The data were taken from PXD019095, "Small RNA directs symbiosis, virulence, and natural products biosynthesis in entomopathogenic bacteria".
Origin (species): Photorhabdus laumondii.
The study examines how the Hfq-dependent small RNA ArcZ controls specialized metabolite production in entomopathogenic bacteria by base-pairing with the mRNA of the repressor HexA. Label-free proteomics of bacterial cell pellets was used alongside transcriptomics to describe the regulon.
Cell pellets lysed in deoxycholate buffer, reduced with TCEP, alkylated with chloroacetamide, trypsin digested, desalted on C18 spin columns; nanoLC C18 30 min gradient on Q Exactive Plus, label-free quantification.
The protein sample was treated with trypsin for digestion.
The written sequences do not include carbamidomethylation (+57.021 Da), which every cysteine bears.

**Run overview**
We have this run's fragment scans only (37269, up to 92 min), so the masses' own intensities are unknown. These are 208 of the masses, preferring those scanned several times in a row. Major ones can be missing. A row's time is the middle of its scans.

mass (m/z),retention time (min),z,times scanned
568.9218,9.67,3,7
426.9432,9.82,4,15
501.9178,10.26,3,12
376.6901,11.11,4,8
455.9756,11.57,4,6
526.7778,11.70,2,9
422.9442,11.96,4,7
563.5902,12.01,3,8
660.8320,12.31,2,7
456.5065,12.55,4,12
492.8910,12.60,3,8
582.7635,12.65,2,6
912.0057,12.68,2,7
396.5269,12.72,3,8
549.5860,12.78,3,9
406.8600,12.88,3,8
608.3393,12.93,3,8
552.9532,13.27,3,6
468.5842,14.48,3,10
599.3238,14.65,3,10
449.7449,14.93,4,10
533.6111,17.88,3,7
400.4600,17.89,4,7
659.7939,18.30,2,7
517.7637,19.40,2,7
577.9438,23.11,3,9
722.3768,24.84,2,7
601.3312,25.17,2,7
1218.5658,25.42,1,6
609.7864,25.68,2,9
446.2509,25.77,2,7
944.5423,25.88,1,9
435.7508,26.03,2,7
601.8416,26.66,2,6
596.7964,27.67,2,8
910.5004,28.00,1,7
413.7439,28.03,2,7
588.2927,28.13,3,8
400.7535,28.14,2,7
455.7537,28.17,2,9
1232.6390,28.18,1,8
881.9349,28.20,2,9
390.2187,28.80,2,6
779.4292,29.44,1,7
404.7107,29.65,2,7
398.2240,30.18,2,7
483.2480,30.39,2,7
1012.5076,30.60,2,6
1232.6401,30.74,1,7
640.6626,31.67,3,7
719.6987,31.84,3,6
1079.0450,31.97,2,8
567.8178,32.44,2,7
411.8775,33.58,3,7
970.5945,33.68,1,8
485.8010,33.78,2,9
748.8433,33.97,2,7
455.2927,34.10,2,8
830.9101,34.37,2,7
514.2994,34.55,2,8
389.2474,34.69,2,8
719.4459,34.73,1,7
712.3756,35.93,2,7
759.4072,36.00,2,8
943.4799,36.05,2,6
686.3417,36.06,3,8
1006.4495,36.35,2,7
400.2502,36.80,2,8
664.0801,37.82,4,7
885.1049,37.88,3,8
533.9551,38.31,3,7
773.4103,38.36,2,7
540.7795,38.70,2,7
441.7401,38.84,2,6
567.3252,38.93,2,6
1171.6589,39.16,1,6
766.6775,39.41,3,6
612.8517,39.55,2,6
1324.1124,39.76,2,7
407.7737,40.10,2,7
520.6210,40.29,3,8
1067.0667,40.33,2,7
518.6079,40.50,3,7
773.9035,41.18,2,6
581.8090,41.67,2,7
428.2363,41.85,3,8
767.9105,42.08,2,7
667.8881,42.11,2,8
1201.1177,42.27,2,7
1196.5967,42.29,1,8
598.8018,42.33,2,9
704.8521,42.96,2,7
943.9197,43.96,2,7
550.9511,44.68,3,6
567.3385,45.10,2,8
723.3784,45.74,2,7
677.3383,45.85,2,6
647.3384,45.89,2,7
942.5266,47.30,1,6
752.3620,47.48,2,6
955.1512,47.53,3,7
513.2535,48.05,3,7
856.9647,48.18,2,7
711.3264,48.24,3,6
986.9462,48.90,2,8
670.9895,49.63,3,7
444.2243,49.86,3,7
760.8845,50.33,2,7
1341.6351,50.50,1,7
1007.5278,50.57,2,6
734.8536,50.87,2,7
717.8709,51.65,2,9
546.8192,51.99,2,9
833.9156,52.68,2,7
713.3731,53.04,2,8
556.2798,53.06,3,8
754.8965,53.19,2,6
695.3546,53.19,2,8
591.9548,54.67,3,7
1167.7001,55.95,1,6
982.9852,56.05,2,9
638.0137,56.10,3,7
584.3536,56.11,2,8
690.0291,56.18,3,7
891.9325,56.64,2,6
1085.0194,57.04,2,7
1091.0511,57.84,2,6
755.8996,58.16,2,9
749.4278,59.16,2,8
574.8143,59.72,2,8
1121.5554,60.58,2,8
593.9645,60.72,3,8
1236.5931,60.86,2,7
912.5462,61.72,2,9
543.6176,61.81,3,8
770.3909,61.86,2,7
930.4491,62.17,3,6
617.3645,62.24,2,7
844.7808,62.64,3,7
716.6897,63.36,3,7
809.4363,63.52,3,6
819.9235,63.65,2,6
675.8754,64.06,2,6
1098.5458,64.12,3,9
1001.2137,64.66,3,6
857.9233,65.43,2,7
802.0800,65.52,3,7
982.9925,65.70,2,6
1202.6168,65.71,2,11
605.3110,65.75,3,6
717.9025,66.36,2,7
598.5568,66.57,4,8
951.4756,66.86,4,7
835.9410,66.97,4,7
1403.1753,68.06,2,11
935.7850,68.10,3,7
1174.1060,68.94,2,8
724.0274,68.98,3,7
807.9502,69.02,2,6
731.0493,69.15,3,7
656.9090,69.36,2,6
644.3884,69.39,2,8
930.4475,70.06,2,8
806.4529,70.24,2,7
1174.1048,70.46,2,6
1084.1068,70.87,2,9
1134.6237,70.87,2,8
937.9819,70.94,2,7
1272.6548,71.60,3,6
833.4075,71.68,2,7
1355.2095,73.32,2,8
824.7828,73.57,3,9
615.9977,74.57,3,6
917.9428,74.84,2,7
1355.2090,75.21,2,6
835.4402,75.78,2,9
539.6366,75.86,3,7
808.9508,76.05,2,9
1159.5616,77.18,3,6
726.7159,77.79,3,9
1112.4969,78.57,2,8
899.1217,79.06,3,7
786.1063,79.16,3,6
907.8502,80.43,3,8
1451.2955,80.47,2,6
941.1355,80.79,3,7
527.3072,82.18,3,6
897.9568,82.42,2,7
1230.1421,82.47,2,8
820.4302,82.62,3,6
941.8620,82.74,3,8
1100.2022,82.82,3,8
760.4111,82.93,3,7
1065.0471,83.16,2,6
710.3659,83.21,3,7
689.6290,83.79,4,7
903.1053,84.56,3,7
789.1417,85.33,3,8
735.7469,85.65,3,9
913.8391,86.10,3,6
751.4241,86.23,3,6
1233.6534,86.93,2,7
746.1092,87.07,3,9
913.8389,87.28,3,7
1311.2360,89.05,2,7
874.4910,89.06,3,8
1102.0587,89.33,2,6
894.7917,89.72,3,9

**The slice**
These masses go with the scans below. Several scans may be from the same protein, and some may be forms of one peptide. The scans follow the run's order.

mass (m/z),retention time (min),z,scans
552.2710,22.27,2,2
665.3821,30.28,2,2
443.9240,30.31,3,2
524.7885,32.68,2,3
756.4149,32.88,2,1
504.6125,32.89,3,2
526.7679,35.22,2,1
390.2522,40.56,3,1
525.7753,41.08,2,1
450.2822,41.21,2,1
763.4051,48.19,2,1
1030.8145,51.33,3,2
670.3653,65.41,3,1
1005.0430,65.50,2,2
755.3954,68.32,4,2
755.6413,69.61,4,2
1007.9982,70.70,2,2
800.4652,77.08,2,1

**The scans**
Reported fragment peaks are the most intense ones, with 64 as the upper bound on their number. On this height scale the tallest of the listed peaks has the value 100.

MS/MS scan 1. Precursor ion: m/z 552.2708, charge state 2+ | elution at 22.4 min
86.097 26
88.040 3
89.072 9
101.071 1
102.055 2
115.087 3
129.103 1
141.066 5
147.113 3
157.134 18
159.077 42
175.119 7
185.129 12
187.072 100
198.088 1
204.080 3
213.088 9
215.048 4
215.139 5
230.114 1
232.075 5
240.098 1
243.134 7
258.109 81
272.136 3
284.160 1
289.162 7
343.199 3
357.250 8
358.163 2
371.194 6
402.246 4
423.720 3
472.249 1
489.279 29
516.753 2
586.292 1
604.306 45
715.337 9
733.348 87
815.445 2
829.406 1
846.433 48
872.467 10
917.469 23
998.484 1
Best match: DAALEDSINR 0.99
Ion assignments: 86.097 immonium L/I, 88.040 a1+, 102.055 immonium E, 157.134 internal AL-CO, 159.077 a2+, 175.119 y1+, 185.129 internal AL, 187.072 b2+, 215.139 internal LE-CO, 230.114 a3+, 240.098 b3-H2O+, 243.134 internal LE, 258.109 b3+, 272.136 y2-NH3+, 289.162 y2+, 343.199 a4+, 358.163 internal LED, 371.194 b4+, 402.246 y3+, 423.720 y7++, 472.249 y4-NH3+, 489.279 y4+, 586.292 y5-H2O+, 604.306 y5+, 715.337 y6-H2O+, 733.348 y6+, 829.406 y7-NH3+, 846.433 y7+, 917.469 y8+

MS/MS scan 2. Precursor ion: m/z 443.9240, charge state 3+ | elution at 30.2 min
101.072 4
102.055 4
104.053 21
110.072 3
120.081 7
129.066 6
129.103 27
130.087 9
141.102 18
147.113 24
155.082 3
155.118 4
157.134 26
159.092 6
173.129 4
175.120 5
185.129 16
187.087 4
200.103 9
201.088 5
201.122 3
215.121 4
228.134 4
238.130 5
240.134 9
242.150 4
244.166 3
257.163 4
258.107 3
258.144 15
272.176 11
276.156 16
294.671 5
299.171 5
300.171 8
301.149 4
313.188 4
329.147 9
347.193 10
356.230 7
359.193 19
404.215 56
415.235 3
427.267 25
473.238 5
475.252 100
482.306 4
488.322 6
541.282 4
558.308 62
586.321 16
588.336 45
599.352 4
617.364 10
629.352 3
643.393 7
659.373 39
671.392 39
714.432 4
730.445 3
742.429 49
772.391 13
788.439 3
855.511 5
Best match: KQVAMLAIAGAEK 0.99
Ion assignments: 101.072 immonium Q, 102.055 immonium E, 104.053 immonium M, 120.081 b2-H2O++, 129.066 internal AG, 129.103 y1-H2O+, 130.087 y1-NH3+, 147.113 y1+, 157.134 internal LA-CO, 185.129 internal LA, 200.103 internal AGA, 201.088 internal AE, 228.134 internal QV, 238.130 y5++, 240.134 b2-NH3+, 242.150 internal IAG, 257.163 b2+, 258.107 internal GAE, 258.144 y2-H2O+, 276.156 y2+, 294.671 y6++, 299.171 internal QVA, 313.188 internal AIAG, 329.147 internal AGAE, 347.193 y3+, 356.230 b3+, 404.215 y4+, 415.235 internal VAML, 427.267 b4+, 475.252 y5+, 541.282 b5-NH3+, 558.308 b5+, 588.336 y6+, 643.393 a6+, 659.373 y7+, 671.392 b6+, 714.432 a7+, 742.429 b7+, 855.511 b8+
Probably mixed in: IWLNPDK (2+, m/z 443.25): 300.171 b2+, 359.193 y3+, 473.238 y4+, 586.321 y5+, 772.391 y6+

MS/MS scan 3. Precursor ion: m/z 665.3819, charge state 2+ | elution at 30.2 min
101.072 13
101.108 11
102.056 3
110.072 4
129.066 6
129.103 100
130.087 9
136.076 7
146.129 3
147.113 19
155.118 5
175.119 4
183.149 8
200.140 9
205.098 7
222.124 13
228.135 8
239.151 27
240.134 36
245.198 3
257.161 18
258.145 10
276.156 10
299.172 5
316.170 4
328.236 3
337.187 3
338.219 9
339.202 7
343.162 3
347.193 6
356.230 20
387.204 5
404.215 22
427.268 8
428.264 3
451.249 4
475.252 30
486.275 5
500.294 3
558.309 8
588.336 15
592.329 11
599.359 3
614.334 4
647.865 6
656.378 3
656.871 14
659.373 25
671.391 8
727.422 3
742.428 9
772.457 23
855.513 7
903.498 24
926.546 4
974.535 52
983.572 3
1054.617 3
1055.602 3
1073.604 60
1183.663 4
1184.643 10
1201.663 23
The same neutral mass as scan 2, in a different charge state and at about the same time. Shared peaks include that scan's b8+, y1+, y2+, y3+, y4+, y5+, y6+ and y7+.
Best match: KQVAMLAIAGAEK 0.99
Ion assignments: 101.072 immonium Q, 101.108 a1+, 102.056 immonium E, 129.066 internal AG, 129.103 y1-H2O+, 130.087 y1-NH3+, 147.113 y1+, 200.140 internal QV-CO, 228.135 internal QV, 239.151 b2-H2O+, 240.134 b2-NH3+, 257.161 b2+, 258.145 y2-H2O+, 276.156 y2+, 299.172 internal QVA, 316.170 internal AML, 328.236 a3+, 338.219 b3-H2O+, 339.202 b3-NH3+, 347.193 y3+, 356.230 b3+, 387.204 internal AMLA, 404.215 y4+, 427.268 b4+, 428.264 b8++, 475.252 y5+, 558.309 b5+, 588.336 y6+, 592.329 b12++, 656.378 precursor-H2O++, 656.871 precursor-NH3++, 659.373 y7+, 671.391 b6+, 742.428 b7+, 772.457 y8+, 855.513 b8+, 903.498 y9+, 926.546 b9+, 974.535 y10+, 983.572 b10+, 1054.617 b11+, 1055.602 y11-H2O+, 1073.604 y11+, 1184.643 y12-NH3+, 1201.663 y12+

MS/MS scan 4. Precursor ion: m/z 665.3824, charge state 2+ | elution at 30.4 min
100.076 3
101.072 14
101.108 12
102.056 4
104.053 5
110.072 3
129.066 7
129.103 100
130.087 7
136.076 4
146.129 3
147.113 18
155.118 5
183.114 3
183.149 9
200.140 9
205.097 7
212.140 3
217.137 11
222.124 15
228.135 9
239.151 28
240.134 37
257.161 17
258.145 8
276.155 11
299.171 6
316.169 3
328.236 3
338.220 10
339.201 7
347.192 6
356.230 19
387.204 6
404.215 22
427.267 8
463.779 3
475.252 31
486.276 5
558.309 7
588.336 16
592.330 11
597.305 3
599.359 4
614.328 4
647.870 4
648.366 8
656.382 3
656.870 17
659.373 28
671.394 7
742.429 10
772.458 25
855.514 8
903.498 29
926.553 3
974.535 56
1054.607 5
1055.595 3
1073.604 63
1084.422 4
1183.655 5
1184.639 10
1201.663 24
The same neutral mass as scan 2, in a different charge state and at about the same time. Shared peaks include scan 2's b8+, y1+, y2+, y3+, y4+, y5+, y6+ and y7+.
Best match: KQVAMLAIAGAEK 0.99
Ion assignments: 101.072 immonium Q, 101.108 a1+, 102.056 immonium E, 104.053 immonium M, 129.066 internal AG, 129.103 y1-H2O+, 130.087 y1-NH3+, 147.113 y1+, 200.140 internal QV-CO, 228.135 internal QV, 239.151 b2-H2O+, 240.134 b2-NH3+, 257.161 b2+, 258.145 y2-H2O+, 276.155 y2+, 299.171 internal QVA, 316.169 internal AML, 328.236 a3+, 338.220 b3-H2O+, 339.201 b3-NH3+, 347.192 y3+, 356.230 b3+, 387.204 internal AMLA, 404.215 y4+, 427.267 b4+, 463.779 b9++, 475.252 y5+, 558.309 b5+, 588.336 y6+, 592.330 b12++, 656.382 precursor-H2O++, 656.870 precursor-NH3++, 659.373 y7+, 671.394 b6+, 742.429 b7+, 772.458 y8+, 855.514 b8+, 903.498 y9+, 926.553 b9+, 974.535 y10+, 1054.607 b11+, 1055.595 y11-H2O+, 1073.604 y11+, 1183.655 b12+, 1184.639 y12-NH3+, 1201.663 y12+

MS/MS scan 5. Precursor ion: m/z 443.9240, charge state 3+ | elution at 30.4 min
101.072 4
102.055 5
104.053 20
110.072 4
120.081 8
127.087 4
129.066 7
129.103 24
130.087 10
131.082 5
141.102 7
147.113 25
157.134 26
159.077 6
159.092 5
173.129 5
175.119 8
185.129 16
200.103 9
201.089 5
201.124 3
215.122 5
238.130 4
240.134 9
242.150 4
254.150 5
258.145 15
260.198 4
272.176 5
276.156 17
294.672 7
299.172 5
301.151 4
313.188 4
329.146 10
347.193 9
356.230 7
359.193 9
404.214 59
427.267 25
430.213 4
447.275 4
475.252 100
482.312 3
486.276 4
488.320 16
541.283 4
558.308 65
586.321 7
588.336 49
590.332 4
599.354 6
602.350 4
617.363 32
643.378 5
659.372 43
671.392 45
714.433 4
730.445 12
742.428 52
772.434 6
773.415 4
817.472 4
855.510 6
The same precursor as scan 2 and at about the same time. The peaks in common include that scan's y2+, y3+, y4+, y5+, y5++, y6+, y6++ and y7+.
Best match: KQVAMLAIAGAEK 0.99
Ion assignments: 101.072 immonium Q, 102.055 immonium E, 104.053 immonium M, 120.081 b2-H2O++, 129.066 internal AG, 129.103 y1-H2O+, 130.087 y1-NH3+, 147.113 y1+, 157.134 internal LA-CO, 185.129 internal LA, 200.103 internal AGA, 201.089 internal AE, 238.130 y5++, 240.134 b2-NH3+, 242.150 internal IAG, 258.145 y2-H2O+, 276.156 y2+, 294.672 y6++, 299.172 internal QVA, 313.188 internal AIAG, 329.146 internal AGAE, 347.193 y3+, 356.230 b3+, 404.214 y4+, 427.267 b4+, 430.213 internal QVAM, 475.252 y5+, 541.283 b5-NH3+, 558.308 b5+, 588.336 y6+, 659.372 y7+, 671.392 b6+, 714.433 a7+, 742.428 b7+, 855.510 b8+

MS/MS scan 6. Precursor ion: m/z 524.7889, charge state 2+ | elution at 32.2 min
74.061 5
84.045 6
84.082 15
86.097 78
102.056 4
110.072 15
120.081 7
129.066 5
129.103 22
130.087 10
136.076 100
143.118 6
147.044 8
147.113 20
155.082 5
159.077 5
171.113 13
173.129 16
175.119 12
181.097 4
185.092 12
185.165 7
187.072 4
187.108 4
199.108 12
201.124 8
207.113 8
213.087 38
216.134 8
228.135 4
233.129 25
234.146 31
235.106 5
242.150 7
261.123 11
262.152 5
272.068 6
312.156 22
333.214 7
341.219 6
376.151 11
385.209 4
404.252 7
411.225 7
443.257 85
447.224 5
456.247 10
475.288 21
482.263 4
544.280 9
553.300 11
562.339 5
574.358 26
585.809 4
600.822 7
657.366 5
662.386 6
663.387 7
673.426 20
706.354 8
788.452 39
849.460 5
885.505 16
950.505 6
Best match: YPDVVAAVSK 0.99
Ion assignments: 84.082 immonium K-NH3, 129.103 y1-H2O+, 130.087 y1-NH3+, 136.076 immonium Y, 143.118 internal VA-CO, 147.113 y1+, 171.113 internal VA, 185.092 internal PD-CO, 187.108 internal VS, 213.087 internal PD, 216.134 y2-H2O+, 233.129 a2+, 234.146 y2+, 242.150 internal VAA, 261.123 b2+, 312.156 internal PDV, 333.214 y3+, 341.219 internal VVAA, 376.151 b3+, 385.209 internal DVVA, 404.252 y4+, 411.225 internal PDVV, 443.257 y9++, 475.288 y5+, 482.263 internal PDVVA, 553.300 internal PDVVAA, 574.358 y6+, 673.426 y7+, 788.452 y8+, 885.505 y9+

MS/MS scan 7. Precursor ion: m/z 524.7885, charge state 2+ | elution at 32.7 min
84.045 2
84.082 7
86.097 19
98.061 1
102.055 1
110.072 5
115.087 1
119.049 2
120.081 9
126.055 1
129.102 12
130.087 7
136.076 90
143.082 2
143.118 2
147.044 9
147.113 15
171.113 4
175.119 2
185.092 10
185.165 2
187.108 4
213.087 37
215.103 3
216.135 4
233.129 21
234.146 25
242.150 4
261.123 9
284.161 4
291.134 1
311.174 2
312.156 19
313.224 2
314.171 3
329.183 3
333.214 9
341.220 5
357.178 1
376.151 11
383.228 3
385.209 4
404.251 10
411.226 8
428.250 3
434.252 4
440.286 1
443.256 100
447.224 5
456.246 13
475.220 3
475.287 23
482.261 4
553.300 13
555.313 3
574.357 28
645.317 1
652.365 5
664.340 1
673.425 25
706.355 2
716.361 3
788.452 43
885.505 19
The same precursor as scan 6 and at about the same time. Shared peaks include scan 6's y3+, y4+, y5+, y6+, y7+, y8+, y9+ and y9++.
Best match: YPDVVAAVSK 0.99
Ion assignments: 84.082 immonium K-NH3, 115.087 internal AA-CO, 129.102 y1-H2O+, 130.087 y1-NH3+, 136.076 immonium Y, 143.082 internal AA, 143.118 internal VA-CO, 147.113 y1+, 171.113 internal VA, 185.092 internal PD-CO, 187.108 internal VS, 213.087 internal PD, 215.103 internal DV, 216.135 y2-H2O+, 233.129 a2+, 234.146 y2+, 242.150 internal VAA, 261.123 b2+, 312.156 internal PDV, 314.171 internal DVV, 329.183 internal AAVS, 333.214 y3+, 341.220 internal VVAA, 376.151 b3+, 385.209 internal DVVA, 404.251 y4+, 411.226 internal PDVV, 434.252 y9-H2O++, 443.256 y9++, 447.224 a4+, 475.220 b4+, 475.287 y5+, 482.261 internal PDVVA, 553.300 internal PDVVAA, 574.357 y6+, 673.425 y7+, 716.361 b7+, 788.452 y8+, 885.505 y9+

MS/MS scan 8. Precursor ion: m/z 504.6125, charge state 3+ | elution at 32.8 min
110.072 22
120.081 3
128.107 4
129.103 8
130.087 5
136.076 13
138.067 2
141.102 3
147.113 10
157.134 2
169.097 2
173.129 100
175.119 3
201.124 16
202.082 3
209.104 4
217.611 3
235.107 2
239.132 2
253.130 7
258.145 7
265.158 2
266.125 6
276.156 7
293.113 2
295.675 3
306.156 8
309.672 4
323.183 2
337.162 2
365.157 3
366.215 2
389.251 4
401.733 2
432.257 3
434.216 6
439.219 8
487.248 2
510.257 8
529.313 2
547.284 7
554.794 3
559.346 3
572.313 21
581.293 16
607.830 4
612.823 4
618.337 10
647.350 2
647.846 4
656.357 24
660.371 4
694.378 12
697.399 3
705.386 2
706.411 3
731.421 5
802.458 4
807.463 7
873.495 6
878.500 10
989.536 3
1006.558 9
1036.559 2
Best match: SLPAHQALLAAYEK 0.99
Ion assignments: 110.072 immonium H, 129.103 y1-H2O+, 130.087 y1-NH3+, 136.076 immonium Y, 141.102 internal PA-CO, 147.113 y1+, 169.097 internal PA, 173.129 a2+, 201.124 b2+, 209.104 internal AH, 235.107 internal AY, 258.145 y2-H2O+, 266.125 internal HQ, 276.156 y2+, 293.113 internal YE, 306.156 internal PAH, 337.162 internal AHQ, 434.216 internal PAHQ, 439.219 y3+, 510.257 y4+, 572.313 y10++, 581.293 y5+, 607.830 y11++, 618.337 internal PAHQAL, 647.350 y12-H2O++, 647.846 y12-NH3++, 656.357 y12++, 694.378 y6+, 807.463 y7+, 878.500 y8+, 989.536 y9-NH3+, 1006.558 y9+

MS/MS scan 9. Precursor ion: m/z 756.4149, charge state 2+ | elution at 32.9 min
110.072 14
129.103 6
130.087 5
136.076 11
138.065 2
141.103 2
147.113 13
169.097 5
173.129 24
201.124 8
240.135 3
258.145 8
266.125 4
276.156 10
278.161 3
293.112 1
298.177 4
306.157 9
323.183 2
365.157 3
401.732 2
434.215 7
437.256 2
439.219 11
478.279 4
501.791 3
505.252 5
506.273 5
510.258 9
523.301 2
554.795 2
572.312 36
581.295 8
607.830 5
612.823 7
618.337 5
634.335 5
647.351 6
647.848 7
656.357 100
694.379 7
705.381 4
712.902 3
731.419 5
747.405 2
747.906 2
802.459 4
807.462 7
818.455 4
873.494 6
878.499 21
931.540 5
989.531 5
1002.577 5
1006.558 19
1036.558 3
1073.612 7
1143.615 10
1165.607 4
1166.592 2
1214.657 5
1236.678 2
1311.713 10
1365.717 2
Same neutral mass as scan 8, in a different charge state and at about the same time. The peaks in common include scan 8's y5+, y6+, y7+, y8+, y9+, y10++, y11++ and y12++.
Best match: SLPAHQALLAAYEK 0.99
Ion assignments: 110.072 immonium H, 129.103 y1-H2O+, 130.087 y1-NH3+, 136.076 immonium Y, 141.103 internal PA-CO, 147.113 y1+, 169.097 internal PA, 173.129 a2+, 201.124 b2+, 258.145 y2-H2O+, 266.125 internal HQ, 276.156 y2+, 293.112 internal YE, 298.177 b3+, 306.157 internal PAH, 434.215 internal PAHQ, 439.219 y3+, 478.279 a5+, 501.791 b10++, 505.252 internal PAHQA, 506.273 b5+, 510.258 y4+, 572.312 y10++, 581.295 y5+, 607.830 y11++, 618.337 internal PAHQAL, 634.335 b6+, 647.351 y12-H2O++, 647.848 y12-NH3++, 656.357 y12++, 694.379 y6+, 712.902 y13++, 747.405 precursor-H2O++, 747.906 precursor-NH3++, 807.462 y7+, 818.455 b8+, 878.499 y8+, 931.540 b9+, 989.531 y9-NH3+, 1002.577 b10+, 1006.558 y9+, 1073.612 b11+, 1143.615 y10+, 1214.657 y11+, 1236.678 b12+, 1311.713 y12+, 1365.717 b13+

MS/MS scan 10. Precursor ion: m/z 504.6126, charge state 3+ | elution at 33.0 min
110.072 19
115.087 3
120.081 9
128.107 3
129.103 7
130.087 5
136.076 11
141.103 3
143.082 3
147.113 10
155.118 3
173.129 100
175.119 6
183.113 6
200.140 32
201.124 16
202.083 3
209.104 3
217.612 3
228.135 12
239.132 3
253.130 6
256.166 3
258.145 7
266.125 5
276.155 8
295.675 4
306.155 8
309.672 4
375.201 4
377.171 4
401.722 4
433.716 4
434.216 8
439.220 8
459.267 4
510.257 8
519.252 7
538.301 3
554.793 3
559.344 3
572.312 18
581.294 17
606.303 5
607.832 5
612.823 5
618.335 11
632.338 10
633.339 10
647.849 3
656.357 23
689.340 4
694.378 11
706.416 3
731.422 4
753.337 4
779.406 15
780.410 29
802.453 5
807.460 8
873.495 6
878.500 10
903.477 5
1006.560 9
The same precursor as scan 8 and at about the same time. Recurring here: that scan's y5+, y6+, y7+, y8+, y9+, y10++, y11++ and y12++.
Best match: SLPAHQALLAAYEK 0.99
Ion assignments: 110.072 immonium H, 115.087 internal AA-CO, 129.103 y1-H2O+, 130.087 y1-NH3+, 136.076 immonium Y, 143.082 internal AA, 147.113 y1+, 173.129 a2+, 183.113 b2-H2O+, 201.124 b2+, 209.104 internal AH, 256.166 internal LAA, 258.145 y2-H2O+, 266.125 internal HQ, 276.155 y2+, 306.155 internal PAH, 434.216 internal PAHQ, 439.220 y3+, 510.257 y4+, 572.312 y10++, 581.294 y5+, 607.832 y11++, 618.335 internal PAHQAL, 647.849 y12-NH3++, 656.357 y12++, 694.378 y6+, 807.460 y7+, 878.500 y8+, 1006.560 y9+

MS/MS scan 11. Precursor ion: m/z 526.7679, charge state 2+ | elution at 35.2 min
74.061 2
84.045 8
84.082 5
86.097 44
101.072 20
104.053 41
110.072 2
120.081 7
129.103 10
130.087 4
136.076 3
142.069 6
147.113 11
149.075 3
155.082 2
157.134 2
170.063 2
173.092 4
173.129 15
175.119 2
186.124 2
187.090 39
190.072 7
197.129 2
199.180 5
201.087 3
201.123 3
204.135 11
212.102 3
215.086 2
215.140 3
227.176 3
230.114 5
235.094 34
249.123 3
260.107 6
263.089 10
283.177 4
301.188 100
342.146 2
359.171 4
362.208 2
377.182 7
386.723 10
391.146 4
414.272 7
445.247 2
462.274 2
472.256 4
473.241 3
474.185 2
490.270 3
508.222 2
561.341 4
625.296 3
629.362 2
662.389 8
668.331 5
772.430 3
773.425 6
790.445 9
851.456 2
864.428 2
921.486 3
Best match: MMQTFIPGK 0.99
Ion assignments: 74.061 immonium T, 84.045 immonium Q-NH3, 84.082 immonium K-NH3, 86.097 immonium L/I, 101.072 immonium Q, 104.053 immonium M, 120.081 immonium F, 129.103 y1-H2O+, 130.087 y1-NH3+, 147.113 y1+, 155.082 internal PG, 186.124 y2-H2O+, 204.135 y2+, 212.102 internal QT-H2O, 230.114 internal QT, 235.094 a2+, 249.123 internal TF, 260.107 internal MQ, 263.089 b2+, 283.177 y3-H2O+, 301.188 y3+, 359.171 internal QTF-H2O, 362.208 internal TFI, 377.182 internal QTF, 386.723 y7-H2O++, 391.146 b3+, 414.272 y4+, 474.185 b4-H2O+, 490.270 internal QTFI, 508.222 internal MQTF, 561.341 y5+, 662.389 y6+, 772.430 y7-H2O+, 773.425 y7-NH3+, 790.445 y7+, 921.486 y8+

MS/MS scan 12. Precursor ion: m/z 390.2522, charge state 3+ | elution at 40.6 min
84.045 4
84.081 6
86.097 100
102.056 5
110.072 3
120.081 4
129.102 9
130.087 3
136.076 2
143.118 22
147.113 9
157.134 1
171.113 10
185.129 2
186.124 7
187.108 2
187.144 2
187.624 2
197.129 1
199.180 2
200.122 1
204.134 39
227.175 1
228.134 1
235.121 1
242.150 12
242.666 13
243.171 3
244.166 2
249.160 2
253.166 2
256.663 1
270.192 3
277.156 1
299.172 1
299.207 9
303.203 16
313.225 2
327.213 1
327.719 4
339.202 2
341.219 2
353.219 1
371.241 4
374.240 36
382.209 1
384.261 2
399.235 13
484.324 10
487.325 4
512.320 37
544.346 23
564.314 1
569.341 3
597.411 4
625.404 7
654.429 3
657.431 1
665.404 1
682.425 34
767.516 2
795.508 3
Best match: IRELLGIAVGK 0.99
Ion assignments: 84.045 immonium E-H2O, 84.081 immonium K-NH3, 86.097 immonium L/I, 102.056 immonium E, 129.102 y1-H2O+, 130.087 y1-NH3+, 143.118 internal LG-CO, 147.113 y1+, 157.134 internal IA-CO, 171.113 internal LG, 185.129 internal IA, 186.124 y2-H2O+, 187.108 y2-NH3+, 187.624 y4++, 199.180 internal LL-CO, 200.122 b3++, 204.134 y2+, 227.175 internal LL, 228.134 internal AVG, 242.150 internal GIA, 244.166 y5++, 253.166 b2-NH3+, 256.663 b4++, 270.192 b2+, 303.203 y3+, 341.219 internal GIAV, 371.241 a3+, 374.240 y4+, 382.209 b3-NH3+, 399.235 b3+, 484.324 a4+, 487.325 y5+, 512.320 b4+, 544.346 y6+, 597.411 a5+, 625.404 b5+, 654.429 a6+, 657.431 y7+, 665.404 b6-NH3+, 682.425 b6+, 767.516 a7+, 795.508 b7+

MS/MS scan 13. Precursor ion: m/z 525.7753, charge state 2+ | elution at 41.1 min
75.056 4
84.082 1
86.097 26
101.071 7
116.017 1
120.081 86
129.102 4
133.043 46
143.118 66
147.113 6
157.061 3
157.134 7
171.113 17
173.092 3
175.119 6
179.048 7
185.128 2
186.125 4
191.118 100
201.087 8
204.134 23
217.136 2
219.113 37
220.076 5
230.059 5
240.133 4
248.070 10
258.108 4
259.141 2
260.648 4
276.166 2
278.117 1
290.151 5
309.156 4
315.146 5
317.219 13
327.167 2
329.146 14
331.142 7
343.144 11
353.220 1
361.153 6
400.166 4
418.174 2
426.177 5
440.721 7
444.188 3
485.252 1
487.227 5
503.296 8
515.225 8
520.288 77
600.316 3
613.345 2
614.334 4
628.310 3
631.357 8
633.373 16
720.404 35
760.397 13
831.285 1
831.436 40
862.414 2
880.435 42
Best match: GICSLPFTR 0.99
Ion assignments: 86.097 immonium L/I, 120.081 immonium F, 133.043 immonium C(cam), 143.118 a2+, 171.113 b2+, 175.119 y1+, 220.076 internal CS-CO, 230.059 internal CS-H2O, 248.070 internal CS, 259.141 y2-NH3+, 260.648 y4++, 276.166 y2+, 331.142 b3+, 343.144 internal ICS-H2O, 361.153 internal ICS, 400.166 b4-H2O+, 418.174 b4+, 440.721 y7++, 520.288 y4+, 600.316 a6+, 628.310 b6+, 633.373 y5+, 720.404 y6+, 880.435 y7+
Probably mixed in: AFAEQWLGK (2+, m/z 525.28): 147.113 y1+, 204.134 y2+, 219.113 b2+, 290.151 b3+, 317.219 y3+, 503.296 y4+, 631.357 y5+, 760.397 y6+, 831.436 y7+

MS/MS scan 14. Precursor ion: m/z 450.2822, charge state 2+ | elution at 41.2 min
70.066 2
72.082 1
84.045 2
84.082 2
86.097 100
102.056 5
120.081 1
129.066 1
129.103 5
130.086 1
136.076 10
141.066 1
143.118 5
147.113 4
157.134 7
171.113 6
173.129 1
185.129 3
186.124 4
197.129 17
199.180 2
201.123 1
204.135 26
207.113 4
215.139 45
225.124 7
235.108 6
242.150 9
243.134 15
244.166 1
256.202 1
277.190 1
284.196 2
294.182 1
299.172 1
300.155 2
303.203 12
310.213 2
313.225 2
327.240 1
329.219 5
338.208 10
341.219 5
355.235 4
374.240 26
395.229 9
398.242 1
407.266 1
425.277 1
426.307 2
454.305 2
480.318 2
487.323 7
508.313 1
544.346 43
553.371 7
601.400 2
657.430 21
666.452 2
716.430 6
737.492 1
Compared with scan 12, this peptide measures about 269.18 Da lighter. Recurring here: scan 12's y1+, y2+, y3+, y4+, y5+, y5++, y6+ and y7+. Moved by the same mass: that scan's b4+ to 243.134 (b2+ here).
Best match: ELLGIAVGK 0.99
Ion assignments: 72.082 immonium V, 84.045 immonium E-H2O, 84.082 immonium K-NH3, 86.097 immonium L/I, 102.056 a1+, 129.103 y1-H2O+, 130.086 y1-NH3+, 143.118 internal LG-CO, 147.113 y1+, 157.134 internal IA-CO, 171.113 internal LG, 185.129 internal IA, 186.124 y2-H2O+, 204.135 y2+, 215.139 a2+, 225.124 b2-H2O+, 242.150 internal GIA, 243.134 b2+, 244.166 y5++, 284.196 internal LLG, 303.203 y3+, 329.219 y7++, 338.208 b3-H2O+, 341.219 internal GIAV, 355.235 internal LGIA, 374.240 y4+, 395.229 b4-H2O+, 487.323 y5+, 508.313 b5-H2O+, 544.346 y6+, 657.430 y7+

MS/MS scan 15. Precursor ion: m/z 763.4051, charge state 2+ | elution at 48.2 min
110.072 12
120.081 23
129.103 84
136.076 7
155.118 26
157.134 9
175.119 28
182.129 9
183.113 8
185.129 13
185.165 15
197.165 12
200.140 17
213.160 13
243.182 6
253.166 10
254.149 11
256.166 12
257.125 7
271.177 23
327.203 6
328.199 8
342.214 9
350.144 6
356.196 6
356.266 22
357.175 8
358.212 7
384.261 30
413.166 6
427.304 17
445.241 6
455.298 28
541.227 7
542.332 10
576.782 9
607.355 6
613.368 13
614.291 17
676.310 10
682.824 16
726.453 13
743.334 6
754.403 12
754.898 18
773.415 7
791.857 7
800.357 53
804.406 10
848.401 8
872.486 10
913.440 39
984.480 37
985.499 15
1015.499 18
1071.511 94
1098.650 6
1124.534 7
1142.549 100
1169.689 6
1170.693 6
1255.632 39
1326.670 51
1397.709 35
Best match: KAALASALGEYFER 0.99
Ion assignments: 120.081 immonium F, 136.076 immonium Y, 157.134 internal AL-CO, 175.119 y1+, 182.129 b2-H2O+, 183.113 b2-NH3+, 185.129 internal AL, 200.140 b2+, 243.182 a3+, 253.166 b3-H2O+, 254.149 b3-NH3+, 256.166 internal AAL, 271.177 b3+, 327.203 internal AALA, 356.266 a4+, 384.261 b4+, 427.304 a5+, 455.298 b5+, 542.332 b6+, 613.368 b7+, 614.291 y4+, 726.453 b8+, 743.334 y5+, 754.403 precursor-H2O++, 754.898 precursor-NH3++, 800.357 y6+, 913.440 y7+, 984.480 y8+, 985.499 y8+ iso1, 1071.511 y9+, 1124.534 y10-H2O+, 1142.549 y10+, 1255.632 y11+, 1326.670 y12+, 1397.709 y13+

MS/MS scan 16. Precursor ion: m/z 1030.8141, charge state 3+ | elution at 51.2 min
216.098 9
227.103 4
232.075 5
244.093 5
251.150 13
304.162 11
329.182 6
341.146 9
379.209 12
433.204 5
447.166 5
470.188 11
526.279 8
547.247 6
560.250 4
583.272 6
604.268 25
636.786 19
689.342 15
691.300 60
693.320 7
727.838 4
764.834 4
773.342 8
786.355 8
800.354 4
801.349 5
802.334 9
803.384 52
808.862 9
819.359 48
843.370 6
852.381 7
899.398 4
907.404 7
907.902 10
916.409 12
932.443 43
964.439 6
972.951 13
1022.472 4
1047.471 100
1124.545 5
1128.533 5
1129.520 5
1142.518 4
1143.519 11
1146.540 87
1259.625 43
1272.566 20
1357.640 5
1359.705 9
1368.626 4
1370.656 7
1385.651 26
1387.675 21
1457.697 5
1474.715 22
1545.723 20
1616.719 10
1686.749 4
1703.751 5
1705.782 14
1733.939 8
Best match: LHQFYNPENELCASQLVDLQSGNEER 0.99
Ion assignments: 216.098 internal SQ, 227.103 internal PE, 232.075 internal CA, 244.093 internal EN, 251.150 b2+, 304.162 y2+, 329.182 internal SQL, 341.146 internal NPE, 379.209 b3+, 433.204 y3+, 447.166 internal CASQ, 470.188 internal PENE, 526.279 b4+, 547.247 y4+, 583.272 internal PENEL, 604.268 y5+, 636.786 b10++, 689.342 b5+, 691.300 y6+, 764.834 b12-NH3++, 773.342 b12++, 786.355 b6-NH3+, 800.354 b13-NH3++, 801.349 y7-H2O+, 802.334 y7-NH3+, 803.384 b6+, 808.862 b13++, 819.359 y7+, 843.370 b14-H2O++, 852.381 b14++, 907.404 b15-H2O++, 907.902 b15-NH3++, 916.409 b15++, 932.443 y8+, 964.439 b16-NH3++, 972.951 b16++, 1047.471 y9+, 1128.533 y10-H2O+, 1129.520 y10-NH3+, 1143.519 b9+, 1146.540 y10+, 1259.625 y11+, 1272.566 b10+, 1357.640 a11+, 1368.626 b11-NH3+, 1370.656 y12-NH3+, 1385.651 b11+, 1387.675 y12+, 1457.697 y13-NH3+, 1474.715 y13+, 1545.723 precursor++, 1616.719 b13+, 1703.751 b14+, 1705.782 y15+

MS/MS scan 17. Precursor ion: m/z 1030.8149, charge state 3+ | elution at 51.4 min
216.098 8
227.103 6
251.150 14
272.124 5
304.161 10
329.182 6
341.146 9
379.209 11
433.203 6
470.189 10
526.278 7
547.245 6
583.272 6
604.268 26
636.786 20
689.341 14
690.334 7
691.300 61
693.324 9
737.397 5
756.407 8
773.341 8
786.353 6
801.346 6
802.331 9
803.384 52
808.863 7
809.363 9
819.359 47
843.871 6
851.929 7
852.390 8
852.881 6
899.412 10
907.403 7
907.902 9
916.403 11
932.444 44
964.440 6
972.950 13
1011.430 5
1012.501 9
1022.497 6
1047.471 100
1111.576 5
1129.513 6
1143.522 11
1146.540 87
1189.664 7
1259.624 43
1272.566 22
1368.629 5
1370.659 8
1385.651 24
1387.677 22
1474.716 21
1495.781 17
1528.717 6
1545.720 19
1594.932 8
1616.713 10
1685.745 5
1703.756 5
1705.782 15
The same precursor as scan 16 and at about the same time. Recurring here: that scan's y7+, y8+, y9+, y10+, y11+, y12+, y13+ and y15+.
Best match: LHQFYNPENELCASQLVDLQSGNEER 0.99
Ion assignments: 216.098 internal SQ, 227.103 internal PE, 251.150 b2+, 304.161 y2+, 329.182 internal SQL, 341.146 internal NPE, 379.209 b3+, 433.203 y3+, 470.189 internal PENE, 526.278 b4+, 547.245 y4+, 583.272 internal PENEL, 604.268 y5+, 636.786 b10++, 689.341 b5+, 690.334 b5+ iso1, 691.300 y6+, 693.324 b11++, 773.341 b12++, 786.353 b6-NH3+, 801.346 y7-H2O+, 802.331 y7-NH3+, 803.384 b6+, 808.863 b13++, 809.363 b13++ iso1, 819.359 y7+, 843.871 b14-NH3++, 907.403 b15-H2O++, 907.902 b15-NH3++, 916.403 b15++, 932.444 y8+, 964.440 b16-NH3++, 972.950 b16++, 1047.471 y9+, 1129.513 y10-NH3+, 1143.522 b9+, 1146.540 y10+, 1259.624 y11+, 1272.566 b10+, 1368.629 b11-NH3+, 1370.659 y12-NH3+, 1385.651 b11+, 1387.677 y12+, 1474.716 y13+, 1528.717 y14-NH3+, 1545.720 precursor++, 1616.713 b13+, 1685.745 b14-H2O+, 1703.756 b14+, 1705.782 y15+

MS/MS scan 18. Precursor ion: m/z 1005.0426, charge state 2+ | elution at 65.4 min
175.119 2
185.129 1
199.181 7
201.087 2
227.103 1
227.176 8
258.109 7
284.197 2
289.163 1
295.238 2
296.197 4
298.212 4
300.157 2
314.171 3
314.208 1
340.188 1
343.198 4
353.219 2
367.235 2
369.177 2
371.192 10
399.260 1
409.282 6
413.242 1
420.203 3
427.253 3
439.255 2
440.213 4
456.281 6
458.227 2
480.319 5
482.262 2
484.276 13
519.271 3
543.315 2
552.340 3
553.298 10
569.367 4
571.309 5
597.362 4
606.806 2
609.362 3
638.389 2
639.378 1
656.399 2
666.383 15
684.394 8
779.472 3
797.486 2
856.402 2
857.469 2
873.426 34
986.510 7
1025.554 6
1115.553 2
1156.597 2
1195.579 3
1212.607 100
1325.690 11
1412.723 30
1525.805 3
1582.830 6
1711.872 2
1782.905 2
Best match: IIAEGISLPEIPQEVMNR 0.99
Ion assignments: 175.119 y1+, 185.129 internal IA, 199.181 a2+, 201.087 internal AE, 227.103 internal PE, 227.176 b2+, 258.109 internal QE, 289.163 y2+, 296.197 internal ISL-H2O, 298.212 b3+, 300.157 internal EGI, 314.171 internal IAE, 314.208 internal ISL, 340.188 internal LPE, 371.192 internal IAEG, 399.260 a4+, 420.203 y3+, 427.253 b4+, 456.281 a5+, 484.276 b5+, 519.271 y4+, 569.367 a6+, 597.362 b6+, 606.806 y10++, 656.399 a7+, 666.383 b7-H2O+, 684.394 b7+, 779.472 b8-H2O+, 856.402 y7-NH3+, 873.426 y7+, 986.510 y8+, 1115.553 y9+, 1195.579 y10-NH3+, 1212.607 y10+, 1325.690 y11+, 1412.723 y12+, 1525.805 y13+, 1582.830 y14+, 1711.872 y15+, 1782.905 y16+

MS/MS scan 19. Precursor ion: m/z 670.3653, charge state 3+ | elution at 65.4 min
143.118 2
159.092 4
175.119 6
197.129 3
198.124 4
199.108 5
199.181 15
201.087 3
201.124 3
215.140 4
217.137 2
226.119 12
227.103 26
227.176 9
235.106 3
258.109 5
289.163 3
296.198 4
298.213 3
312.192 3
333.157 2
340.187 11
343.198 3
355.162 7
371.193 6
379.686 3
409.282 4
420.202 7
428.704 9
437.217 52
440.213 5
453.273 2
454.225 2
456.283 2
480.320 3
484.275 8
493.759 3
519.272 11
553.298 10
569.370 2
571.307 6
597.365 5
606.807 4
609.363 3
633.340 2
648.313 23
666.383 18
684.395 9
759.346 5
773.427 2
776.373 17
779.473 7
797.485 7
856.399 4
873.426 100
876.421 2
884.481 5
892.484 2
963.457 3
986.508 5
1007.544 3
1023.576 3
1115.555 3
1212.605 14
Same neutral mass as scan 18, in a different charge state and at about the same time. Shared peaks include that scan's y2+, y3+, y4+, y7+, y8+, y9+, y10+ and y10++.
Best match: IIAEGISLPEIPQEVMNR 0.99
Ion assignments: 175.119 y1+, 198.124 internal PQ-CO, 199.108 internal PE-CO, 199.181 a2+, 201.087 internal AE, 201.124 internal IS, 226.119 internal PQ, 227.103 internal PE, 227.176 b2+, 258.109 internal QE, 289.163 y2+, 298.213 b3+, 340.187 internal LPE, 355.162 internal PQE, 371.193 internal IAEG, 379.686 y6-H2O++, 420.202 y3+, 428.704 y7-NH3++, 437.217 y7++, 453.273 internal LPEI, 454.225 internal PQEV, 456.283 a5+, 484.275 b5+, 493.759 y8++, 519.272 y4+, 569.370 a6+, 597.365 b6+, 606.807 y10++, 648.313 y5+, 666.383 b7-H2O+, 684.395 b7+, 759.346 y6-NH3+, 776.373 y6+, 779.473 b8-H2O+, 797.485 b8+, 856.399 y7-NH3+, 873.426 y7+, 986.508 y8+, 1023.576 b10+, 1115.555 y9+, 1212.605 y10+

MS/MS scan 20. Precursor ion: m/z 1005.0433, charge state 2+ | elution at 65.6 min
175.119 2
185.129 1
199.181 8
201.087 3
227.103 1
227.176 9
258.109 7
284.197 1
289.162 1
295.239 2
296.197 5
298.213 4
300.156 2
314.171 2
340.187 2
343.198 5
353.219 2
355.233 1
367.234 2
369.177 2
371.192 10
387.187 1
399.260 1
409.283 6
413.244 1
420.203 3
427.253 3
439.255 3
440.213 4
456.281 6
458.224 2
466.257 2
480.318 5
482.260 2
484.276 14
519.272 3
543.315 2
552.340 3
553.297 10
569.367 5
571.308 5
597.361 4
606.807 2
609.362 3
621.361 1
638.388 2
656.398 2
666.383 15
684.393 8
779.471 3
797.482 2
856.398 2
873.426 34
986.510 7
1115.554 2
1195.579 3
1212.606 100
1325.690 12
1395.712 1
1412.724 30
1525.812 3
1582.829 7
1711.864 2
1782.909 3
The same precursor as scan 18 and at about the same time. Recurring here: scan 18's y10+, y10++, y11+, y12+, y13+, y14+, y15+ and y16+.
Best match: IIAEGISLPEIPQEVMNR 0.99
Ion assignments: 175.119 y1+, 185.129 internal IA, 199.181 a2+, 201.087 internal AE, 227.103 internal PE, 227.176 b2+, 258.109 internal QE, 289.162 y2+, 298.213 b3+, 300.156 internal EGI, 314.171 internal IAE, 340.187 internal LPE, 371.192 internal IAEG, 387.187 internal EGIS, 399.260 a4+, 420.203 y3+, 427.253 b4+, 456.281 a5+, 484.276 b5+, 519.272 y4+, 569.367 a6+, 597.361 b6+, 606.807 y10++, 656.398 a7+, 666.383 b7-H2O+, 684.393 b7+, 779.471 b8-H2O+, 797.482 b8+, 856.398 y7-NH3+, 873.426 y7+, 986.510 y8+, 1115.554 y9+, 1195.579 y10-NH3+, 1212.606 y10+, 1325.690 y11+, 1412.724 y12+, 1525.812 y13+, 1582.829 y14+, 1711.864 y15+, 1782.909 y16+

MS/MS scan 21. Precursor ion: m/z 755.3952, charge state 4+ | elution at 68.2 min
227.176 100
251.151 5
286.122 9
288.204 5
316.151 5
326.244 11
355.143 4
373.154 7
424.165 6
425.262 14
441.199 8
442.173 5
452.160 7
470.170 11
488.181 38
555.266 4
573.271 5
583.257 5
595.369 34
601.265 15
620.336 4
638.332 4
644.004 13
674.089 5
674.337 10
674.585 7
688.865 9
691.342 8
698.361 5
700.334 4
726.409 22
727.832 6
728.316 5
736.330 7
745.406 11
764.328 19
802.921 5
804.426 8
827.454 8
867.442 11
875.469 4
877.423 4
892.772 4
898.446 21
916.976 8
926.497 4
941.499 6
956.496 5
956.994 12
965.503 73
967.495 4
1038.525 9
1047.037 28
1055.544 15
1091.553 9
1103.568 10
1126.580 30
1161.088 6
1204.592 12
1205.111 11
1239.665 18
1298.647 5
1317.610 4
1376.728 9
Best match: ILVPGMSDIYPVEDLHLANNTMGIHLR 0.99
Ion assignments: 227.176 b2+, 251.151 internal LH, 286.122 internal PGM, 288.204 y2+, 316.151 internal SDI, 326.244 b3+, 373.154 internal PGMS, 425.262 y3+, 441.199 internal PVED, 488.181 internal PGMSD, 595.369 y5+, 601.265 internal PGMSDI, 620.336 y11++, 644.004 y17+++, 674.089 y24++++, 674.337 y24++++ iso1, 674.585 y24++++ iso2, 688.865 y12++, 691.342 internal PVEDLH, 698.361 y18+++, 726.409 y6+, 745.406 y13++, 802.921 y14++, 827.454 y7+, 867.442 y15++, 898.446 y24+++, 916.976 y16++, 926.497 b9+, 941.499 y8+, 956.496 y17-H2O++, 956.994 y17-NH3++, 965.503 y17++, 1038.525 y9-NH3+, 1047.037 y18++, 1055.544 y9+, 1103.568 y19++, 1126.580 y10+, 1161.088 y20++, 1239.665 y11+, 1298.647 y23++, 1376.728 y12+

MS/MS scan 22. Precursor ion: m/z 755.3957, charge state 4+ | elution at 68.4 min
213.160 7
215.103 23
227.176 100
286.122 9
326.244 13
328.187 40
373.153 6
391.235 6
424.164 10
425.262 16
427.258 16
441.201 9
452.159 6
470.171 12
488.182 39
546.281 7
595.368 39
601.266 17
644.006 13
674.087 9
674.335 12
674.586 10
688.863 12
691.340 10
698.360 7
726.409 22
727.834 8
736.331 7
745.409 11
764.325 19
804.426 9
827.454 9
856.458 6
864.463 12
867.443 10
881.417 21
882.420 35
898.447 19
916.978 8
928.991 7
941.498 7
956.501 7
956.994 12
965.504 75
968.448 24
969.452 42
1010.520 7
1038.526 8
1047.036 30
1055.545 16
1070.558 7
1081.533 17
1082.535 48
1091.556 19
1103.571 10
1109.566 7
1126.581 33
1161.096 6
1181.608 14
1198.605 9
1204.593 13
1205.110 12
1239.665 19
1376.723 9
The same precursor as scan 21 and at about the same time. The peaks in common include that scan's y17++, y17+++, y18++, y18+++, y19++, y20++, y24+++ and y24++++.
Best match: ILVPGMSDIYPVEDLHLANNTMGIHLR 0.99
Ion assignments: 213.160 internal LV, 227.176 b2+, 286.122 internal PGM, 326.244 b3+, 373.153 internal PGMS, 425.262 y3+, 441.201 internal PVED, 488.182 internal PGMSD, 595.368 y5+, 601.266 internal PGMSDI, 644.006 y17+++, 674.087 y24++++, 674.335 y24++++ iso1, 674.586 y24++++ iso2, 688.863 y12++, 691.340 internal PVEDLH, 698.360 y18+++, 726.409 y6+, 745.409 y13++, 827.454 y7+, 867.443 y15++, 898.447 y24+++, 916.978 y16++, 941.498 y8+, 956.501 y17-H2O++, 956.994 y17-NH3++, 965.504 y17++, 1038.526 y9-NH3+, 1047.036 y18++, 1055.545 y9+, 1103.571 y19++, 1126.581 y10+, 1161.096 y20++, 1239.665 y11+, 1376.723 y12+
Probably mixed in: DVLVLSPEADFFR (2+, m/z 754.39): 215.103 b2+, 328.187 b3+, 427.258 b4+, 881.417 y7+, 968.448 y8+, 1081.533 y9+

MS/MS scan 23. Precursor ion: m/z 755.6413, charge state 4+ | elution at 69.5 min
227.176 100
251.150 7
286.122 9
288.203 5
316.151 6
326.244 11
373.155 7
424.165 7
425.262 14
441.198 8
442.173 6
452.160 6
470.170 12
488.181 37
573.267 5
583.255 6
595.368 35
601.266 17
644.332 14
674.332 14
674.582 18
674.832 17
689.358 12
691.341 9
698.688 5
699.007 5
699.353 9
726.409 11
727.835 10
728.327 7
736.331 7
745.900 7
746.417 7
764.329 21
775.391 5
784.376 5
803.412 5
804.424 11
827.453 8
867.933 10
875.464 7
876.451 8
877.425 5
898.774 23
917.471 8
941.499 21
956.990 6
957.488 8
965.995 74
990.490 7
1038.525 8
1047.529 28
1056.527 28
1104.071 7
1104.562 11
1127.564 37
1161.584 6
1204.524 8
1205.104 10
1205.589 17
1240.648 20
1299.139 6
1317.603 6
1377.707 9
Relative to scan 22, the neutral mass is about 0.98 Da heavier. The peaks in common include that scan's b2+, b3+, y3+, y5+, y6+, y7+ and y8+. Moved by the same mass, divided by the ion's charge: that scan's y9+ to 1056.527, y10+ to 1127.564, y11+ to 1240.648, y12+ to 1377.707, y12++ to 689.358.
Best match: ILVPGMSDIYPVEDLHLAN(+0.98)NTMGIHLR 0.95
Ion assignments: 227.176 b2+, 251.150 internal LH, 286.122 internal PGM, 288.203 y2+, 316.151 internal SDI, 326.244 b3+, 373.155 internal PGMS, 425.262 y3+, 441.198 internal PVED, 488.181 internal PGMSD, 595.368 y5+, 601.266 internal PGMSDI, 644.332 y17+++, 674.332 y24++++, 674.582 y24++++ iso1, 674.832 y24++++ iso2, 689.358 y12++, 691.341 internal PVEDLH, 698.688 y18+++, 726.409 y6+, 745.900 y13++, 803.412 y14++, 827.453 y7+, 867.933 y15++, 898.774 y24+++, 917.471 y16++, 941.499 y8+, 956.990 y17-H2O++, 957.488 y17-NH3++, 965.995 y17++, 1038.525 y9-H2O+, 1047.529 y18++, 1056.527 y9+, 1104.071 y19++, 1104.562 y19++ iso1, 1127.564 y10+, 1161.584 y20++, 1205.104 y21++, 1205.589 y21++ iso1, 1240.648 y11+, 1299.139 y23++, 1377.707 y12+

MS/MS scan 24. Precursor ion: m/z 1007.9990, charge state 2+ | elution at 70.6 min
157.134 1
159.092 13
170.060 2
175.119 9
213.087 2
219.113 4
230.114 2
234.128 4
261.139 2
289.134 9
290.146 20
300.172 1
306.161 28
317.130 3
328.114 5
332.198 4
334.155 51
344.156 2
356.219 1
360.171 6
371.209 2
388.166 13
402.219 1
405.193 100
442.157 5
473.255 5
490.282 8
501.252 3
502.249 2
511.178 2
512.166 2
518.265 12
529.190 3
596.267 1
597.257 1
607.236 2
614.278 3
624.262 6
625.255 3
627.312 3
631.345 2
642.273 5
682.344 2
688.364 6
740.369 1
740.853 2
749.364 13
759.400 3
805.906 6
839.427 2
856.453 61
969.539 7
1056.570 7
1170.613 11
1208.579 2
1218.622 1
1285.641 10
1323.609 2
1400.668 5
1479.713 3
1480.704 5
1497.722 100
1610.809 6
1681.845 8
Best match: WFALPDDNSLPAGILDDR 0.99
Ion assignments: 159.092 immonium W, 175.119 y1+, 213.087 internal PD, 219.113 internal FA, 290.146 y2+, 306.161 a2+, 328.114 internal PDD, 332.198 internal FAL, 334.155 b2+, 405.193 b3+, 442.157 internal PDDN, 529.190 internal PDDNS, 631.345 y5+, 642.273 internal PDDNSL, 688.364 y6+, 740.853 y14-NH3++, 749.364 y14++, 759.400 y7+, 805.906 y15++, 839.427 y8-NH3+, 856.453 y8+, 969.539 y9+, 1056.570 y10+, 1170.613 y11+, 1285.641 y12+, 1400.668 y13+, 1480.704 b14-NH3+, 1610.809 b15+, 1681.845 y16+

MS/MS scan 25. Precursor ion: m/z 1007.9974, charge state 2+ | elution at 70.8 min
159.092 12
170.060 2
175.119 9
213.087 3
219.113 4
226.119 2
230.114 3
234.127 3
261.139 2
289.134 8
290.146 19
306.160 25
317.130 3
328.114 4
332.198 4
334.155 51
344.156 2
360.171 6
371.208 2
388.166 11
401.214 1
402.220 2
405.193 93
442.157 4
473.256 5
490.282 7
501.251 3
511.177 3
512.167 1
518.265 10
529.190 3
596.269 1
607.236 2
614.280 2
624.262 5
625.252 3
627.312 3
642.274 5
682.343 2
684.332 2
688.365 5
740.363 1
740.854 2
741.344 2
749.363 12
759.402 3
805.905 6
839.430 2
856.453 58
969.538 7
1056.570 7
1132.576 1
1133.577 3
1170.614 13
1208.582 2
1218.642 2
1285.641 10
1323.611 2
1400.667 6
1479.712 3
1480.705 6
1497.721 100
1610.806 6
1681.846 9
Same precursor as scan 24 and at about the same time. The peaks in common include that scan's y9+, y10+, y11+, y12+, y13+, y14++, y15++ and y16+.
Best match: WFALPDDNSLPAGILDDR 0.99
Ion assignments: 159.092 immonium W, 175.119 y1+, 213.087 internal PD, 219.113 internal FA, 226.119 internal PAG, 290.146 y2+, 306.160 a2+, 328.114 internal PDD, 332.198 internal FAL, 334.155 b2+, 405.193 b3+, 442.157 internal PDDN, 529.190 internal PDDNS, 642.274 internal PDDNSL, 688.365 y6+, 740.363 y14-H2O++, 740.854 y14-NH3++, 741.344 y14-NH3++ iso1, 749.363 y14++, 759.402 y7+, 805.905 y15++, 839.430 y8-NH3+, 856.453 y8+, 969.538 y9+, 1056.570 y10+, 1170.614 y11+, 1285.641 y12+, 1400.667 y13+, 1480.705 b14-NH3+, 1681.846 y16+

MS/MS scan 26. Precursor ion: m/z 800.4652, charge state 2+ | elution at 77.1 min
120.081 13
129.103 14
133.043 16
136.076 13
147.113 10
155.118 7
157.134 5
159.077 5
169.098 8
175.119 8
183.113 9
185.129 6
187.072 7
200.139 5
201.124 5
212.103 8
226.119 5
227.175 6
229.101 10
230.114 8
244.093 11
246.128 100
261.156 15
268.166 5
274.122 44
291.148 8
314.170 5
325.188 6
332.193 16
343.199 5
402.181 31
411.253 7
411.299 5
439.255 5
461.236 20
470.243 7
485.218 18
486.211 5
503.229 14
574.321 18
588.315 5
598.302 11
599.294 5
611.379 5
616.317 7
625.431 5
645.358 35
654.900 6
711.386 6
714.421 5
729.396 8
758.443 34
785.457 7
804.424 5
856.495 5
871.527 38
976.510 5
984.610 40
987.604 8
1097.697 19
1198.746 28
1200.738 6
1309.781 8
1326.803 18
Best match: CLQTLLLLALEANK 0.99
Ion assignments: 129.103 y1-H2O+, 133.043 a1+, 147.113 y1+, 157.134 internal LA-CO, 185.129 internal LA, 212.103 internal QT-H2O, 227.175 internal LL, 230.114 internal QT, 246.128 a2+, 261.156 y2+, 274.122 b2+, 314.170 internal ALE, 325.188 internal LQT-H2O, 332.193 y3+, 343.199 internal LQT, 402.181 b3+, 411.299 internal LLLA, 461.236 y4+, 485.218 b4-H2O+, 503.229 b4+, 574.321 y5+, 588.315 a5+, 598.302 b5-H2O+, 616.317 b5+, 645.358 y6+, 654.900 y12-H2O++, 711.386 b6-H2O+, 729.396 b6+, 758.443 y7+, 871.527 y8+, 984.610 y9+, 1097.697 y10+, 1198.746 y11+, 1309.781 y12-NH3+, 1326.803 y12+

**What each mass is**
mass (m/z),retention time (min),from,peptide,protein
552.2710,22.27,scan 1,DAALEDSINR,30S ribosomal protein S12 methylthiotransferase accessory factor YcaO (A0A6L9JJS7)
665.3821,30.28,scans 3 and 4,KQVAMLAIAGAEK,atpF
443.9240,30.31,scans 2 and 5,KQVAMLAIAGAEK,atpF
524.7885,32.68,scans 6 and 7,YPDVVAAVSK,30S ribosomal protein S12 methylthiotransferase accessory factor YcaO (A0A6L9JJS7)
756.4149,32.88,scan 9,SLPAHQALLAAYEK,30S ribosomal protein S12 methylthiotransferase accessory factor YcaO (A0A6L9JJS7)
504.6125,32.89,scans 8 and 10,SLPAHQALLAAYEK,30S ribosomal protein S12 methylthiotransferase accessory factor YcaO (A0A6L9JJS7)
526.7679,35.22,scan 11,MMQTFIPGK,30S ribosomal protein S12 methylthiotransferase accessory factor YcaO (A0A6L9JJS7)
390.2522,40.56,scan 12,IRELLGIAVGK,30S ribosomal protein S12 methylthiotransferase accessory factor YcaO (A0A6L9JJS7)
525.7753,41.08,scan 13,GICSLPFTR,30S ribosomal protein S12 methylthiotransferase accessory factor YcaO (A0A6L9JJS7)
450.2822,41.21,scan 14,ELLGIAVGK,30S ribosomal protein S12 methylthiotransferase accessory factor YcaO (A0A6L9JJS7)
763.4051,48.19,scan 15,KAALASALGEYFER,30S ribosomal protein S12 methylthiotransferase accessory factor YcaO (A0A6L9JJS7)
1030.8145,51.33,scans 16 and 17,LHQFYNPENELCASQLVDLQSGNEER,30S ribosomal protein S12 methylthiotransferase accessory factor YcaO (A0A6L9JJS7)
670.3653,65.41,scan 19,IIAEGISLPEIPQEVMNR,30S ribosomal protein S12 methylthiotransferase accessory factor YcaO (A0A6L9JJS7)
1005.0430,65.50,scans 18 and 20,IIAEGISLPEIPQEVMNR,30S ribosomal protein S12 methylthiotransferase accessory factor YcaO (A0A6L9JJS7)
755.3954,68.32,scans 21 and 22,ILVPGMSDIYPVEDLHLANNTMGIHLR,30S ribosomal protein S12 methylthiotransferase accessory factor YcaO (A0A6L9JJS7)
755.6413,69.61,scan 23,ILVPGMSDIYPVEDLHLAN(+0.98)NTMGIHLR,30S ribosomal protein S12 methylthiotransferase accessory factor YcaO (A0A6L9JJS7)
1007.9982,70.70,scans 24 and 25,WFALPDDNSLPAGILDDR,30S ribosomal protein S12 methylthiotransferase accessory factor YcaO (A0A6L9JJS7)
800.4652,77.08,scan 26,CLQTLLLLALEANK,30S ribosomal protein S12 methylthiotransferase accessory factor YcaO (A0A6L9JJS7)

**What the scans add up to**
- Scans 1, 6, 7, 8, 9, 10, 11, 12, 13, 14, 15, 16, 17, 18, 19, 20, 21, 22, 23, 24, 25 and 26: 13 peptides of 30S ribosomal protein S12 methylthiotransferase accessory factor YcaO (GPY51_05545, A0A6L9JJS7). These scans cover residues 1-19, 66-79, 108-160, 209-236, 385-411, 445-455, 506-519 and 562-575 of its 587 residues.